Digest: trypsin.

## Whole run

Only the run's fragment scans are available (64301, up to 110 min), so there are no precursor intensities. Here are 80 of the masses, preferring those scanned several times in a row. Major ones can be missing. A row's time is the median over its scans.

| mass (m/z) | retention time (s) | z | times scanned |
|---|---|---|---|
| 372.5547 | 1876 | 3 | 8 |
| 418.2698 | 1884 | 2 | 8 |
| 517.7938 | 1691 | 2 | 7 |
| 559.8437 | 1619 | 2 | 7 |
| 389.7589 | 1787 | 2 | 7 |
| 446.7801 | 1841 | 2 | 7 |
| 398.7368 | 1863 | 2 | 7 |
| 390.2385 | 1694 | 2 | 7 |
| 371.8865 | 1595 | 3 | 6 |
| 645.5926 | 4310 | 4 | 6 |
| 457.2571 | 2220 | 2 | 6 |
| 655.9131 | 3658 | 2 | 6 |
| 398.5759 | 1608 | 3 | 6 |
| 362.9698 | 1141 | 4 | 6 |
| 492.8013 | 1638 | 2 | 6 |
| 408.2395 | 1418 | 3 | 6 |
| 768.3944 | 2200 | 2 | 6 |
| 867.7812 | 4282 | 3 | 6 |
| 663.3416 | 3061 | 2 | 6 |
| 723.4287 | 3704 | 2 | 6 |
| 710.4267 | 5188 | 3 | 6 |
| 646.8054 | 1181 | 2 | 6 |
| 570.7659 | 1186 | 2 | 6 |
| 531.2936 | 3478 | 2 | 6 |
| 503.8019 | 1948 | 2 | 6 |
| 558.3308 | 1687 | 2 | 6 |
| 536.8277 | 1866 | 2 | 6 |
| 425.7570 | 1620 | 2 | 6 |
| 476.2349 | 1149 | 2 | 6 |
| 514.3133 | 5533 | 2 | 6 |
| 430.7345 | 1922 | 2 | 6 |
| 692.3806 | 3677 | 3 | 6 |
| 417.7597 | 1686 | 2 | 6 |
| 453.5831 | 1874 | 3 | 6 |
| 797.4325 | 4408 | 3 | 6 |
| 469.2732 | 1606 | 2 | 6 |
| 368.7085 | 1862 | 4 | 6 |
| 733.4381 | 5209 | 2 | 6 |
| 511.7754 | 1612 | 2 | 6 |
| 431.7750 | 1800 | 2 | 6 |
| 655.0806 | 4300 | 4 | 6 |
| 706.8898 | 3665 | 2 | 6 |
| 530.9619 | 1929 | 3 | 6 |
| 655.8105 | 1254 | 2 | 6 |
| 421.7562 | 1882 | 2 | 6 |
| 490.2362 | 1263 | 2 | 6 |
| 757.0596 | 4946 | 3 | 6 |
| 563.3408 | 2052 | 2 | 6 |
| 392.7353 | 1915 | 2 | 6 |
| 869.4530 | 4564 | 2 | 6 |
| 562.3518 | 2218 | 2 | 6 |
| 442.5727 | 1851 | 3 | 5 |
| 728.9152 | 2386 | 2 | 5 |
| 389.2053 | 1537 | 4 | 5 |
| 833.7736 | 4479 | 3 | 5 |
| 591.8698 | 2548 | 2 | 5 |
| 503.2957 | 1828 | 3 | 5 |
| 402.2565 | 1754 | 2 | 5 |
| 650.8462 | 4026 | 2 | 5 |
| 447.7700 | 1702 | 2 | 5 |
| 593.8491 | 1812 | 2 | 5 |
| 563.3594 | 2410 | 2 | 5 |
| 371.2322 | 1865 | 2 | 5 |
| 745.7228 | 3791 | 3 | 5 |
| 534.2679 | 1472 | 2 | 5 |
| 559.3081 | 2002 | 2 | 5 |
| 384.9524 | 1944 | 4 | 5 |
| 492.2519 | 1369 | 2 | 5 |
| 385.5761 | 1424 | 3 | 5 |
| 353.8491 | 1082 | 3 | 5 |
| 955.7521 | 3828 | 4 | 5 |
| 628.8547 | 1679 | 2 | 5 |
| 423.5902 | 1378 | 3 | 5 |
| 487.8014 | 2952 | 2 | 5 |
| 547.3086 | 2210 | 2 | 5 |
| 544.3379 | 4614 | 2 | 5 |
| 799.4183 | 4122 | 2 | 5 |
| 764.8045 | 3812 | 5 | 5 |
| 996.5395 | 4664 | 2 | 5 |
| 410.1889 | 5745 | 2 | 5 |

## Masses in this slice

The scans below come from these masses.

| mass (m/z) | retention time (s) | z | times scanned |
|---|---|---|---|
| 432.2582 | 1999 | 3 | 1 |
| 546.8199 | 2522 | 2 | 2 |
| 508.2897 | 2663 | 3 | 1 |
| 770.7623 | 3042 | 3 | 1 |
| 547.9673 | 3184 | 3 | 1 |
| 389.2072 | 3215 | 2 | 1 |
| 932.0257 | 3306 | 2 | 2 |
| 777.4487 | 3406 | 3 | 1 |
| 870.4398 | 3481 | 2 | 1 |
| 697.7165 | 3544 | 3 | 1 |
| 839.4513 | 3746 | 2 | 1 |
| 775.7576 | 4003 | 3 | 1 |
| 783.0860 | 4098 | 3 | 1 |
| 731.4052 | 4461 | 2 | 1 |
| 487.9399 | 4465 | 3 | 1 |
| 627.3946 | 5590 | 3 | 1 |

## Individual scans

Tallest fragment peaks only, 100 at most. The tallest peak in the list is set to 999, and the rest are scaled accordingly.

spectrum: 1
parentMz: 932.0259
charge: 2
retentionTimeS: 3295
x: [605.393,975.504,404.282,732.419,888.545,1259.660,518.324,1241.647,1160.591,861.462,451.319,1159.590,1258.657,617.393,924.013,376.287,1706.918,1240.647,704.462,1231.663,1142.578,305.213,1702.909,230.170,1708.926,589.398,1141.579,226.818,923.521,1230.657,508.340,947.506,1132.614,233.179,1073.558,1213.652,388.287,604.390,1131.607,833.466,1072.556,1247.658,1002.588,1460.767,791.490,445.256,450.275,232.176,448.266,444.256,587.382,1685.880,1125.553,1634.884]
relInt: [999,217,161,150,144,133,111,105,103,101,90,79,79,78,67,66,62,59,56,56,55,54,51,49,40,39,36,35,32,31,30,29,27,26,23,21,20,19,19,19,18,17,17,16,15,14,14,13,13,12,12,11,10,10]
ID: (tmtpro)-VNVDENPSVPGK(tmtpro) (high, 99%)
Interpreted peaks: 451.319 -> y1 | 508.340 -> y2 | 605.393 -> y3 | 704.462 -> y4 | 791.490 -> y5 | 888.545 -> y6 | 1002.588 -> y7 | 404.282 -> b1 | 518.324 -> b2 | 617.393 -> b3 | 732.419 -> b4 | 861.462 -> b5 | 975.504 -> b6 | 1072.556 -> b7 | 1159.590 -> b8 | 1258.657 -> b9 | 587.382 -> y3-H2O | 1141.579 -> b8-H2O | 1240.647 -> b9-H2O | 376.287 -> a1 | 589.398 -> a3 | 833.466 -> a5 | 947.506 -> a6 | 1230.657 -> a9 | 305.213 -> whole tag | 1073.558 -> b7 isotope | 1160.591 -> b8 isotope

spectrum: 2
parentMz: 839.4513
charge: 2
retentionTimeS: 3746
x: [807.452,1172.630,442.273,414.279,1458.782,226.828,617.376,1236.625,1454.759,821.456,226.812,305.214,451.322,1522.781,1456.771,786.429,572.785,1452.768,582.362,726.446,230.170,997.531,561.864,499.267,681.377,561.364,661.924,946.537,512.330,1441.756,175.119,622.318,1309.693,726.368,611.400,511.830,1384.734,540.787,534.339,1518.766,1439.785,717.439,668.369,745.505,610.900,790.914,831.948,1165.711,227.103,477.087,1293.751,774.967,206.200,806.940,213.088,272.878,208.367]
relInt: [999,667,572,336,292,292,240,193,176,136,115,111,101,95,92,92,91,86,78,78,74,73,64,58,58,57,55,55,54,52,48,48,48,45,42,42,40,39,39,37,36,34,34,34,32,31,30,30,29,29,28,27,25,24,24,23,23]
ID: (tmtpro)-HPELTDM(ox)VIFR (high, 99%)
Interpreted peaks: 175.119 -> y1 | 534.339 -> y4 | 681.377 -> y5 | 1236.625 -> y10 | 442.273 -> b1 | 668.369 -> b3 | 997.531 -> b6 | 499.267 -> b6^2 | 572.785 -> b7^2 | 622.318 -> b8^2 | 617.376 -> y5-CH4SO | 946.537 -> y8-CH4SO | 1172.630 -> y10-CH4SO | 1439.785 -> b10-CH4SO | 414.279 -> a1 | 807.452 -> precursor-CH4SO^2 | 305.214 -> whole tag

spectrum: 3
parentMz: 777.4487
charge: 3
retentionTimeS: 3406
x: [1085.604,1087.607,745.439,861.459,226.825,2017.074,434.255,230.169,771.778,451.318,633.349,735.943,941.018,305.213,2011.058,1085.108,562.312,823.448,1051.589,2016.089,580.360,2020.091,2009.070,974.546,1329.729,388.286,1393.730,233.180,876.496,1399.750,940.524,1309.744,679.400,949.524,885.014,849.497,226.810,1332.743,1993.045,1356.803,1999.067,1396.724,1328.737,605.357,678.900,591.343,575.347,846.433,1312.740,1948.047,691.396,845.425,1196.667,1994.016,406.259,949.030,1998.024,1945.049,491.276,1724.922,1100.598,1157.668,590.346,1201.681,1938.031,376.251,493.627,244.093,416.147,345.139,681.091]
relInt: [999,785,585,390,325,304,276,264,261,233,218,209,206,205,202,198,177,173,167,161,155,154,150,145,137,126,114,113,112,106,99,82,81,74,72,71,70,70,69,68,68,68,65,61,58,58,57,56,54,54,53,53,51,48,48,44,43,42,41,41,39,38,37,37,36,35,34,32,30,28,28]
ID: (tmtpro)-EQALDITK(tmtpro)NEEK(tmtpro) (medium, 65%); alternatively (tmtpro)-EQALDLTK(tmtpro)NEEK(tmtpro) (very low, 35%)
Leucine and isoleucine cannot be told apart here.
Interpreted peaks (first sequence): 451.318 -> y1 | 580.360 -> y2 | 823.448 -> y4 | 1356.803 -> y6 | 678.900 -> y6^2 | 849.497 -> y9^2 | 885.014 -> y10^2 | 590.346 -> y10^3 | 434.255 -> b1 | 562.312 -> b2 | 633.349 -> b3 | 861.459 -> b5 | 974.546 -> b6 | 691.396 -> y3-H2O | 876.496 -> y10-NH3^2 | 745.439 -> b8-H2O^2 | 406.259 -> a1 | 605.357 -> a3 | 771.778 -> precursor-NH3^3 | 305.213 -> whole tag | 679.400 -> y6^2 isotope

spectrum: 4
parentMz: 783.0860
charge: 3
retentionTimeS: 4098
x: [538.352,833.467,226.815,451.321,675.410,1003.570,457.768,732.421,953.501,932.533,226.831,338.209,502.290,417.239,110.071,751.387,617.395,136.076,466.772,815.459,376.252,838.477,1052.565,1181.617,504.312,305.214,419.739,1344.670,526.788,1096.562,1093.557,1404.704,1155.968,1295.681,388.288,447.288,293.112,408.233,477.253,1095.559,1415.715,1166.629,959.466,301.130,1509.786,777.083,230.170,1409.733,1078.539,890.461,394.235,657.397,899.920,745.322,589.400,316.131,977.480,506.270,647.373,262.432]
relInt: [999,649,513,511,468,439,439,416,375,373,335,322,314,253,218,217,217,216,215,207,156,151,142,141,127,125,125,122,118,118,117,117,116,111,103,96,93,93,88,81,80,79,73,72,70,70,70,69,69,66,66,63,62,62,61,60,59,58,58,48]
ID: (tmtpro)-AAGLDTVAYEVDYHSK(tmtpro) (high, 99%)
Interpreted peaks: 451.321 -> y1 | 538.352 -> y2 | 675.410 -> y3 | 338.209 -> y3^2 | 838.477 -> y4 | 419.739 -> y4^2 | 953.501 -> y5 | 477.253 -> y5^2 | 1052.565 -> y6 | 526.788 -> y6^2 | 1181.617 -> y7 | 1344.670 -> y8 | 1415.715 -> y9 | 376.252 -> b1 | 447.288 -> b2 | 504.312 -> b3 | 617.395 -> b4 | 732.421 -> b5 | 833.467 -> b6 | 932.533 -> b7 | 1003.570 -> b8 | 1166.629 -> b9 | 1295.681 -> b10 | 1509.786 -> b12 | 657.397 -> y3-H2O | 815.459 -> b6-H2O | 589.400 -> a4 | 777.083 -> precursor-H2O^3 | 293.112 -> YE internal | 301.130 -> YH internal | 110.071 -> imm(H) | 136.076 -> imm(Y) | 305.214 -> whole tag

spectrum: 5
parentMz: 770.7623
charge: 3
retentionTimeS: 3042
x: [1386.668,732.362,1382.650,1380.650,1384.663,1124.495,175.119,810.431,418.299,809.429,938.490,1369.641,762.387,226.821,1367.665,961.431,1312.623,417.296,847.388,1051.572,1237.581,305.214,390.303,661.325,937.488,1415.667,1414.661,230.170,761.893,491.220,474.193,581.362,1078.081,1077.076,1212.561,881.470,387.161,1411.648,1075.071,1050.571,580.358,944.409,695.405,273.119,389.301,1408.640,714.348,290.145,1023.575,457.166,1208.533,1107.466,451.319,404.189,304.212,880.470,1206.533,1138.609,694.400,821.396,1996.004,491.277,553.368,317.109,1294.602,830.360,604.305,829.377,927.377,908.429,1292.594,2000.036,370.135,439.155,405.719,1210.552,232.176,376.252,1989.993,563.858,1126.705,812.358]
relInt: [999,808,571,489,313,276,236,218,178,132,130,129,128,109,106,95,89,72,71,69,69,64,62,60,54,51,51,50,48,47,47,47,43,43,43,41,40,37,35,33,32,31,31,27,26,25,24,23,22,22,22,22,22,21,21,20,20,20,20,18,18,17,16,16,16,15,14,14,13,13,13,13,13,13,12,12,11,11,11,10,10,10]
ID: (tmtpro)-ADNTDSYINEK(tmtpro)K(tmtpro) (fairly high, 90%)
Interpreted peaks: 451.319 -> y1 | 1126.705 -> y4 | 563.858 -> y4^2 | 376.252 -> b1 | 491.277 -> b2 | 821.396 -> b5 | 908.429 -> b6 | 305.214 -> whole tag
Probably mixed in: (tmtpro)-LYNDAGISNDR, charge 2, m/z 771.40; its peaks: 175.119 -> y1 | 290.145 -> y2 | 404.189 -> y3 | 491.220 -> y4 | 581.362 -> b2 | 604.305 -> y5 | 661.325 -> y6 | 695.405 -> b3 | 732.362 -> y7 | 810.431 -> b4 | 847.388 -> y8 | 881.470 -> b5 | 938.490 -> b6 | 961.431 -> y9 | 1051.572 -> b7 | 1124.495 -> y10 | 1138.609 -> b8

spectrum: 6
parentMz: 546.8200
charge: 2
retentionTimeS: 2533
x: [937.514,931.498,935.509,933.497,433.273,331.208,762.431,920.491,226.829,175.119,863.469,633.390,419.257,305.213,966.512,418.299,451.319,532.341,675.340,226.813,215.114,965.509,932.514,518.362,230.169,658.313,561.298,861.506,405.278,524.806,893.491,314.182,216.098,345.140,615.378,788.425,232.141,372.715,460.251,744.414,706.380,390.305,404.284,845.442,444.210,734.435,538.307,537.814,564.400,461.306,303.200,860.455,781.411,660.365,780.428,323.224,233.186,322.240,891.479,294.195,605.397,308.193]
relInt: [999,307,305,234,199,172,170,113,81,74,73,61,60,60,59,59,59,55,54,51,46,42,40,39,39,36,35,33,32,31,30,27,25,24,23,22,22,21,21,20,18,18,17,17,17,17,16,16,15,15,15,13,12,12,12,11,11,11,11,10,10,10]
ID: (tmtpro)-LNTEVGR (high, 99%)
Interpreted peaks: 175.119 -> y1 | 232.141 -> y2 | 331.208 -> y3 | 460.251 -> y4 | 561.298 -> y5 | 675.340 -> y6 | 418.299 -> b1 | 532.341 -> b2 | 633.390 -> b3 | 762.431 -> b4 | 861.506 -> b5 | 215.114 -> y2-NH3 | 314.182 -> y3-NH3 | 658.313 -> y6-NH3 | 615.378 -> b3-H2O | 744.414 -> b4-H2O | 390.305 -> a1 | 605.397 -> a3 | 734.435 -> a4 | 537.814 -> precursor-H2O^2 | 538.307 -> precursor-NH3^2 | 345.140 -> NTE internal | 444.210 -> NTEV internal | 305.213 -> whole tag

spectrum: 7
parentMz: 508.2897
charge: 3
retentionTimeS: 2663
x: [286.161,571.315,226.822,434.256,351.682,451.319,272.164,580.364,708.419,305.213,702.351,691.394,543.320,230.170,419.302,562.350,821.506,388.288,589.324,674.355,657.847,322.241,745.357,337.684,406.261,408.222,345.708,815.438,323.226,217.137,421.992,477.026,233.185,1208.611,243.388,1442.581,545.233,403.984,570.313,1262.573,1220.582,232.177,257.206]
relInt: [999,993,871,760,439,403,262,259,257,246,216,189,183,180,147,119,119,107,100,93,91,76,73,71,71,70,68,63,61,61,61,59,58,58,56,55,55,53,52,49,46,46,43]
ID: (tmtpro)-EHMLQQ(deam)K(tmtpro) (high, 99%)
Interpreted peaks: 451.319 -> y1 | 580.364 -> y2 | 708.419 -> y3 | 821.506 -> y4 | 434.256 -> b1 | 571.315 -> b2 | 286.161 -> b2^2 | 702.351 -> b3 | 351.682 -> b3^2 | 815.438 -> b4 | 408.222 -> b4^2 | 562.350 -> y2-H2O | 691.394 -> y3-NH3 | 406.261 -> a1 | 543.320 -> a2 | 674.355 -> a3 | 305.213 -> whole tag

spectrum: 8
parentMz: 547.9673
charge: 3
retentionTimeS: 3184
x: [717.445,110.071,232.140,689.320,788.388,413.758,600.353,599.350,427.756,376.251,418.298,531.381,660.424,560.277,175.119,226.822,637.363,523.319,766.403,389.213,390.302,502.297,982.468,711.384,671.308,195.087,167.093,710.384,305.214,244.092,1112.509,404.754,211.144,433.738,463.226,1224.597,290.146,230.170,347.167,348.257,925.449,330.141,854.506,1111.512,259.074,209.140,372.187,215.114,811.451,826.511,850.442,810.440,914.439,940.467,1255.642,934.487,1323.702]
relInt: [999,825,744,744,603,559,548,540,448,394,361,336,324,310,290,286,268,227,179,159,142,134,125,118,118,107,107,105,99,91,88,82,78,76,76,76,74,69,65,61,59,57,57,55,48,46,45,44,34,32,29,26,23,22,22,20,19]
ID: (tmtpro)-LLEGHVENVDGR (high, 99%)
Interpreted peaks: 175.119 -> y1 | 232.140 -> y2 | 347.167 -> y3 | 560.277 -> y5 | 689.320 -> y6 | 788.388 -> y7 | 925.449 -> y8 | 463.226 -> y8^2 | 982.468 -> y9 | 1111.512 -> y10 | 1224.597 -> y11 | 418.298 -> b1 | 531.381 -> b2 | 660.424 -> b3 | 717.445 -> b4 | 854.506 -> b5 | 427.756 -> b5^2 | 215.114 -> y2-NH3 | 330.141 -> y3-NH3 | 671.308 -> y6-H2O | 390.302 -> a1 | 826.511 -> a5 | 167.093 -> GH-CO internal | 195.087 -> GH internal | 244.092 -> EN internal | 110.071 -> imm(H) | 305.214 -> whole tag

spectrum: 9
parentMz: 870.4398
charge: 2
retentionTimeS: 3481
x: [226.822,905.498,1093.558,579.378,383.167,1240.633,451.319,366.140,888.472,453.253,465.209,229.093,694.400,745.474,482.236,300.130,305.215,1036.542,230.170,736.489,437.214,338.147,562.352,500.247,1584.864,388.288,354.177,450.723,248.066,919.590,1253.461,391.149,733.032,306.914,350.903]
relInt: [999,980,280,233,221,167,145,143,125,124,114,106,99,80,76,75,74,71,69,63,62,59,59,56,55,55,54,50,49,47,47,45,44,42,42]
ID: NGGATVFGMPNDQK(tmtpro) (high, 99%)
Interpreted peaks: 451.319 -> y1 | 579.378 -> y2 | 694.400 -> y3 | 905.498 -> y5 | 1036.542 -> y6 | 1093.558 -> y7 | 1240.633 -> y8 | 229.093 -> b3 | 300.130 -> b4 | 500.247 -> b6 | 562.352 -> y2-NH3 | 888.472 -> y5-NH3 | 383.167 -> b5-H2O | 482.236 -> b6-H2O | 305.215 -> whole tag

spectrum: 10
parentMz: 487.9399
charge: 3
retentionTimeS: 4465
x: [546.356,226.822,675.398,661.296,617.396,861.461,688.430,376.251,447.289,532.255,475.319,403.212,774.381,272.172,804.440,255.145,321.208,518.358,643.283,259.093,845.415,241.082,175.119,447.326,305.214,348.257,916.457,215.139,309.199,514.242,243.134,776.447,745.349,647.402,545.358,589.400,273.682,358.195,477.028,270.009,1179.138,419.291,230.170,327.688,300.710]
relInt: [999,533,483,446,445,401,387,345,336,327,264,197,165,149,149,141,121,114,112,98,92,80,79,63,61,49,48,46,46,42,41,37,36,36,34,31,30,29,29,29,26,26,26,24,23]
ID: (tmtpro)-AVAAALEQ(deam)MPR (high, 99%)
Interpreted peaks: 175.119 -> y1 | 272.172 -> y2 | 403.212 -> y3 | 532.255 -> y4 | 661.296 -> y5 | 774.381 -> y6 | 845.415 -> y7 | 916.457 -> y8 | 376.251 -> b1 | 475.319 -> b2 | 546.356 -> b3 | 617.396 -> b4 | 688.430 -> b5 | 255.145 -> y2-NH3 | 514.242 -> y4-H2O | 643.283 -> y5-H2O | 348.257 -> a1 | 447.326 -> a2 | 518.358 -> a3 | 589.400 -> a4 | 215.139 -> LE-CO internal | 241.082 -> EQ(deam)-H2O internal | 243.134 -> LE internal | 259.093 -> EQ(deam) internal | 305.214 -> whole tag

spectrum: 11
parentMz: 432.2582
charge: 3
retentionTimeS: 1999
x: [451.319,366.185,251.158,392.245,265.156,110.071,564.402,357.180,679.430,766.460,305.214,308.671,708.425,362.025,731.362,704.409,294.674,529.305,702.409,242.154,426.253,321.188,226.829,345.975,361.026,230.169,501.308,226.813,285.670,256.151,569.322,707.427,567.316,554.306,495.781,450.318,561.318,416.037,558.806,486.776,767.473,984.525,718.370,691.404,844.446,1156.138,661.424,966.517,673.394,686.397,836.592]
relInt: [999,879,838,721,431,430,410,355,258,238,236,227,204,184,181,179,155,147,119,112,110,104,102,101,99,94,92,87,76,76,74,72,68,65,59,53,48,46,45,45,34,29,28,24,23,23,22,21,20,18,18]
ID: none found

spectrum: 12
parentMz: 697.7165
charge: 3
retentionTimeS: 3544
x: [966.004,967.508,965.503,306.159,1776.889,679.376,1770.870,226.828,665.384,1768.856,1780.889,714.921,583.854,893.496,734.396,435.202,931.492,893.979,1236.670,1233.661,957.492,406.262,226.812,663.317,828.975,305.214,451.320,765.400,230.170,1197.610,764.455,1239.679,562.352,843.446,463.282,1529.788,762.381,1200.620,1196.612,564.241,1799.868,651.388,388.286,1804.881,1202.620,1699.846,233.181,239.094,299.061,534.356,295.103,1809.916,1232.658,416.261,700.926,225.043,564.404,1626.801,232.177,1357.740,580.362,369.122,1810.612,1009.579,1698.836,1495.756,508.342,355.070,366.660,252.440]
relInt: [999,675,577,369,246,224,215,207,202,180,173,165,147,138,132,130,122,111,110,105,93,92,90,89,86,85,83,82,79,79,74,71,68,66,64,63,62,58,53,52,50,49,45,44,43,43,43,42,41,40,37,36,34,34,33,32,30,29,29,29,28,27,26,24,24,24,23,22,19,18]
ID: (tmtpro)-TGVGDK(tmtpro)YVVEEMR (high, 99%)
Interpreted peaks: 306.159 -> y2 | 435.202 -> y3 | 564.241 -> y4 | 663.317 -> y5 | 762.381 -> y6 | 1357.740 -> y8 | 679.376 -> y8^2 | 1529.788 -> y10 | 765.400 -> y10^2 | 843.446 -> y12^2 | 406.262 -> b1 | 463.282 -> b2 | 562.352 -> b3 | 734.396 -> b5 | 583.854 -> b6^2 | 665.384 -> b7^2 | 714.921 -> b8^2 | 764.455 -> b9^2 | 828.975 -> b10^2 | 893.496 -> b11^2 | 534.356 -> a3 | 305.214 -> whole tag

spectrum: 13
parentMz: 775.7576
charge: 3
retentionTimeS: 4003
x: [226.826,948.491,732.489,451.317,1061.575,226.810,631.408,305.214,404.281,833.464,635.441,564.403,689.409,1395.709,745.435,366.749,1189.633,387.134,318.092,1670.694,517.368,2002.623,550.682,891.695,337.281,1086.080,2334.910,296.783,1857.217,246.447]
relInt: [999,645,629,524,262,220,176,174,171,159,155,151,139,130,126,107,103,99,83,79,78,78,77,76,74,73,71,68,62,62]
ID: (tmtpro)-VLNSDDIQQM(ox)EPALK(tmtpro) (high, 99%)
Interpreted peaks: 451.317 -> y1 | 564.403 -> y2 | 635.441 -> y3 | 732.489 -> y4 | 366.749 -> y4^2 | 404.281 -> b1 | 517.368 -> b2 | 631.408 -> b3 | 833.464 -> b5 | 948.491 -> b6 | 1061.575 -> b7 | 1189.633 -> b8 | 318.092 -> SDD internal | 305.214 -> whole tag

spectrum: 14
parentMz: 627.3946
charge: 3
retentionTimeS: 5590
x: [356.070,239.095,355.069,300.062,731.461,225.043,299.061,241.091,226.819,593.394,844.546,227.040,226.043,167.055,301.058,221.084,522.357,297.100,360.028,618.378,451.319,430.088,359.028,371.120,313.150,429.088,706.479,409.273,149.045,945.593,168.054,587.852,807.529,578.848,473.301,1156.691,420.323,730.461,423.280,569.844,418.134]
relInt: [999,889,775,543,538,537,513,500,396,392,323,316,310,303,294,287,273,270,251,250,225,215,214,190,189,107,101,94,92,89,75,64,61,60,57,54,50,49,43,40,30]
ID: (tmtpro)-LAELITQTLAAK(tmtpro) (high, 99%)
Interpreted peaks: 451.319 -> y1 | 522.357 -> y2 | 593.394 -> y3 | 706.479 -> y4 | 807.529 -> y5 | 618.378 -> b3 | 731.461 -> b4 | 844.546 -> b5 | 945.593 -> b6 | 1156.691 -> b8-H2O

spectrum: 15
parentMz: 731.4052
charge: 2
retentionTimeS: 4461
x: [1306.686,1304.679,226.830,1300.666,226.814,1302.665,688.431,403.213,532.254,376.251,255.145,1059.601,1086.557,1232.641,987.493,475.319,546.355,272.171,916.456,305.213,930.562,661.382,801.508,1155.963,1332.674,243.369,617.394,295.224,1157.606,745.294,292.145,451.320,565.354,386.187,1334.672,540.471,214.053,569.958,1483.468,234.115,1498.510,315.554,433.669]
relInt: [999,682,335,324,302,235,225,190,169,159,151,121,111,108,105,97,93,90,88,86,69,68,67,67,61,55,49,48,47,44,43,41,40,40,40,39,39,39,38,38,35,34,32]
Same neutral mass as scan 10, in a different charge state and at about the same time. Recurring here: that scan's b2, b3, b4, b5, y2, y3, y4 and y8.
ID: (tmtpro)-AVAAALEQ(deam)MPR (high, 99%)
Interpreted peaks: 272.171 -> y2 | 403.213 -> y3 | 532.254 -> y4 | 916.456 -> y8 | 987.493 -> y9 | 1086.557 -> y10 | 376.251 -> b1 | 475.319 -> b2 | 546.355 -> b3 | 617.394 -> b4 | 688.431 -> b5 | 801.508 -> b6 | 930.562 -> b7 | 1059.601 -> b8 | 255.145 -> y2-NH3 | 386.187 -> y3-NH3 | 305.213 -> whole tag

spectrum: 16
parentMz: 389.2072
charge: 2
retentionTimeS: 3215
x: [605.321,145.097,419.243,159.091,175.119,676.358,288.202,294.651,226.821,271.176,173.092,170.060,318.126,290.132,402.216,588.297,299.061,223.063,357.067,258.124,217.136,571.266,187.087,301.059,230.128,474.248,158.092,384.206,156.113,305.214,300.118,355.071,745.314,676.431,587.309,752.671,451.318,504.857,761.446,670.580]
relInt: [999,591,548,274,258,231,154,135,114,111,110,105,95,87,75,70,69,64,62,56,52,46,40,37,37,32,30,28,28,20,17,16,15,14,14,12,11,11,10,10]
ID: unidentified

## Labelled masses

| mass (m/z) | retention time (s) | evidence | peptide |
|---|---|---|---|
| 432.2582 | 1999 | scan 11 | unknown |
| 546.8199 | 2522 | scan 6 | (tmtpro)-LNTEVGR |
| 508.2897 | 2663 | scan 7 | (tmtpro)-EHMLQQ(deam)K(tmtpro) |
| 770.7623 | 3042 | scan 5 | (tmtpro)-ADNTDSYINEK(tmtpro)K(tmtpro) |
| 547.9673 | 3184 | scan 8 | (tmtpro)-LLEGHVENVDGR |
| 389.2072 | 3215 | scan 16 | unknown |
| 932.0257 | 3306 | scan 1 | (tmtpro)-VNVDENPSVPGK(tmtpro) |
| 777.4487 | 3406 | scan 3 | (tmtpro)-EQALDITK(tmtpro)NEEK(tmtpro) (I or L uncertain) |
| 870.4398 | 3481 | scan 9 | NGGATVFGMPNDQK(tmtpro) |
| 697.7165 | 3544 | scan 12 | (tmtpro)-TGVGDK(tmtpro)YVVEEMR |
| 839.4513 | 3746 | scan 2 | (tmtpro)-HPELTDM(ox)VIFR |
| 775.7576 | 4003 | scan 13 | (tmtpro)-VLNSDDIQQM(ox)EPALK(tmtpro) |
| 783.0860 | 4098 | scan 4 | (tmtpro)-AAGLDTVAYEVDYHSK(tmtpro) |
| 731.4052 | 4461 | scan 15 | (tmtpro)-AVAAALEQ(deam)MPR |
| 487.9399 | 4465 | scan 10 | (tmtpro)-AVAAALEQ(deam)MPR |
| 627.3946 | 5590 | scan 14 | (tmtpro)-LAELITQTLAAK(tmtpro) |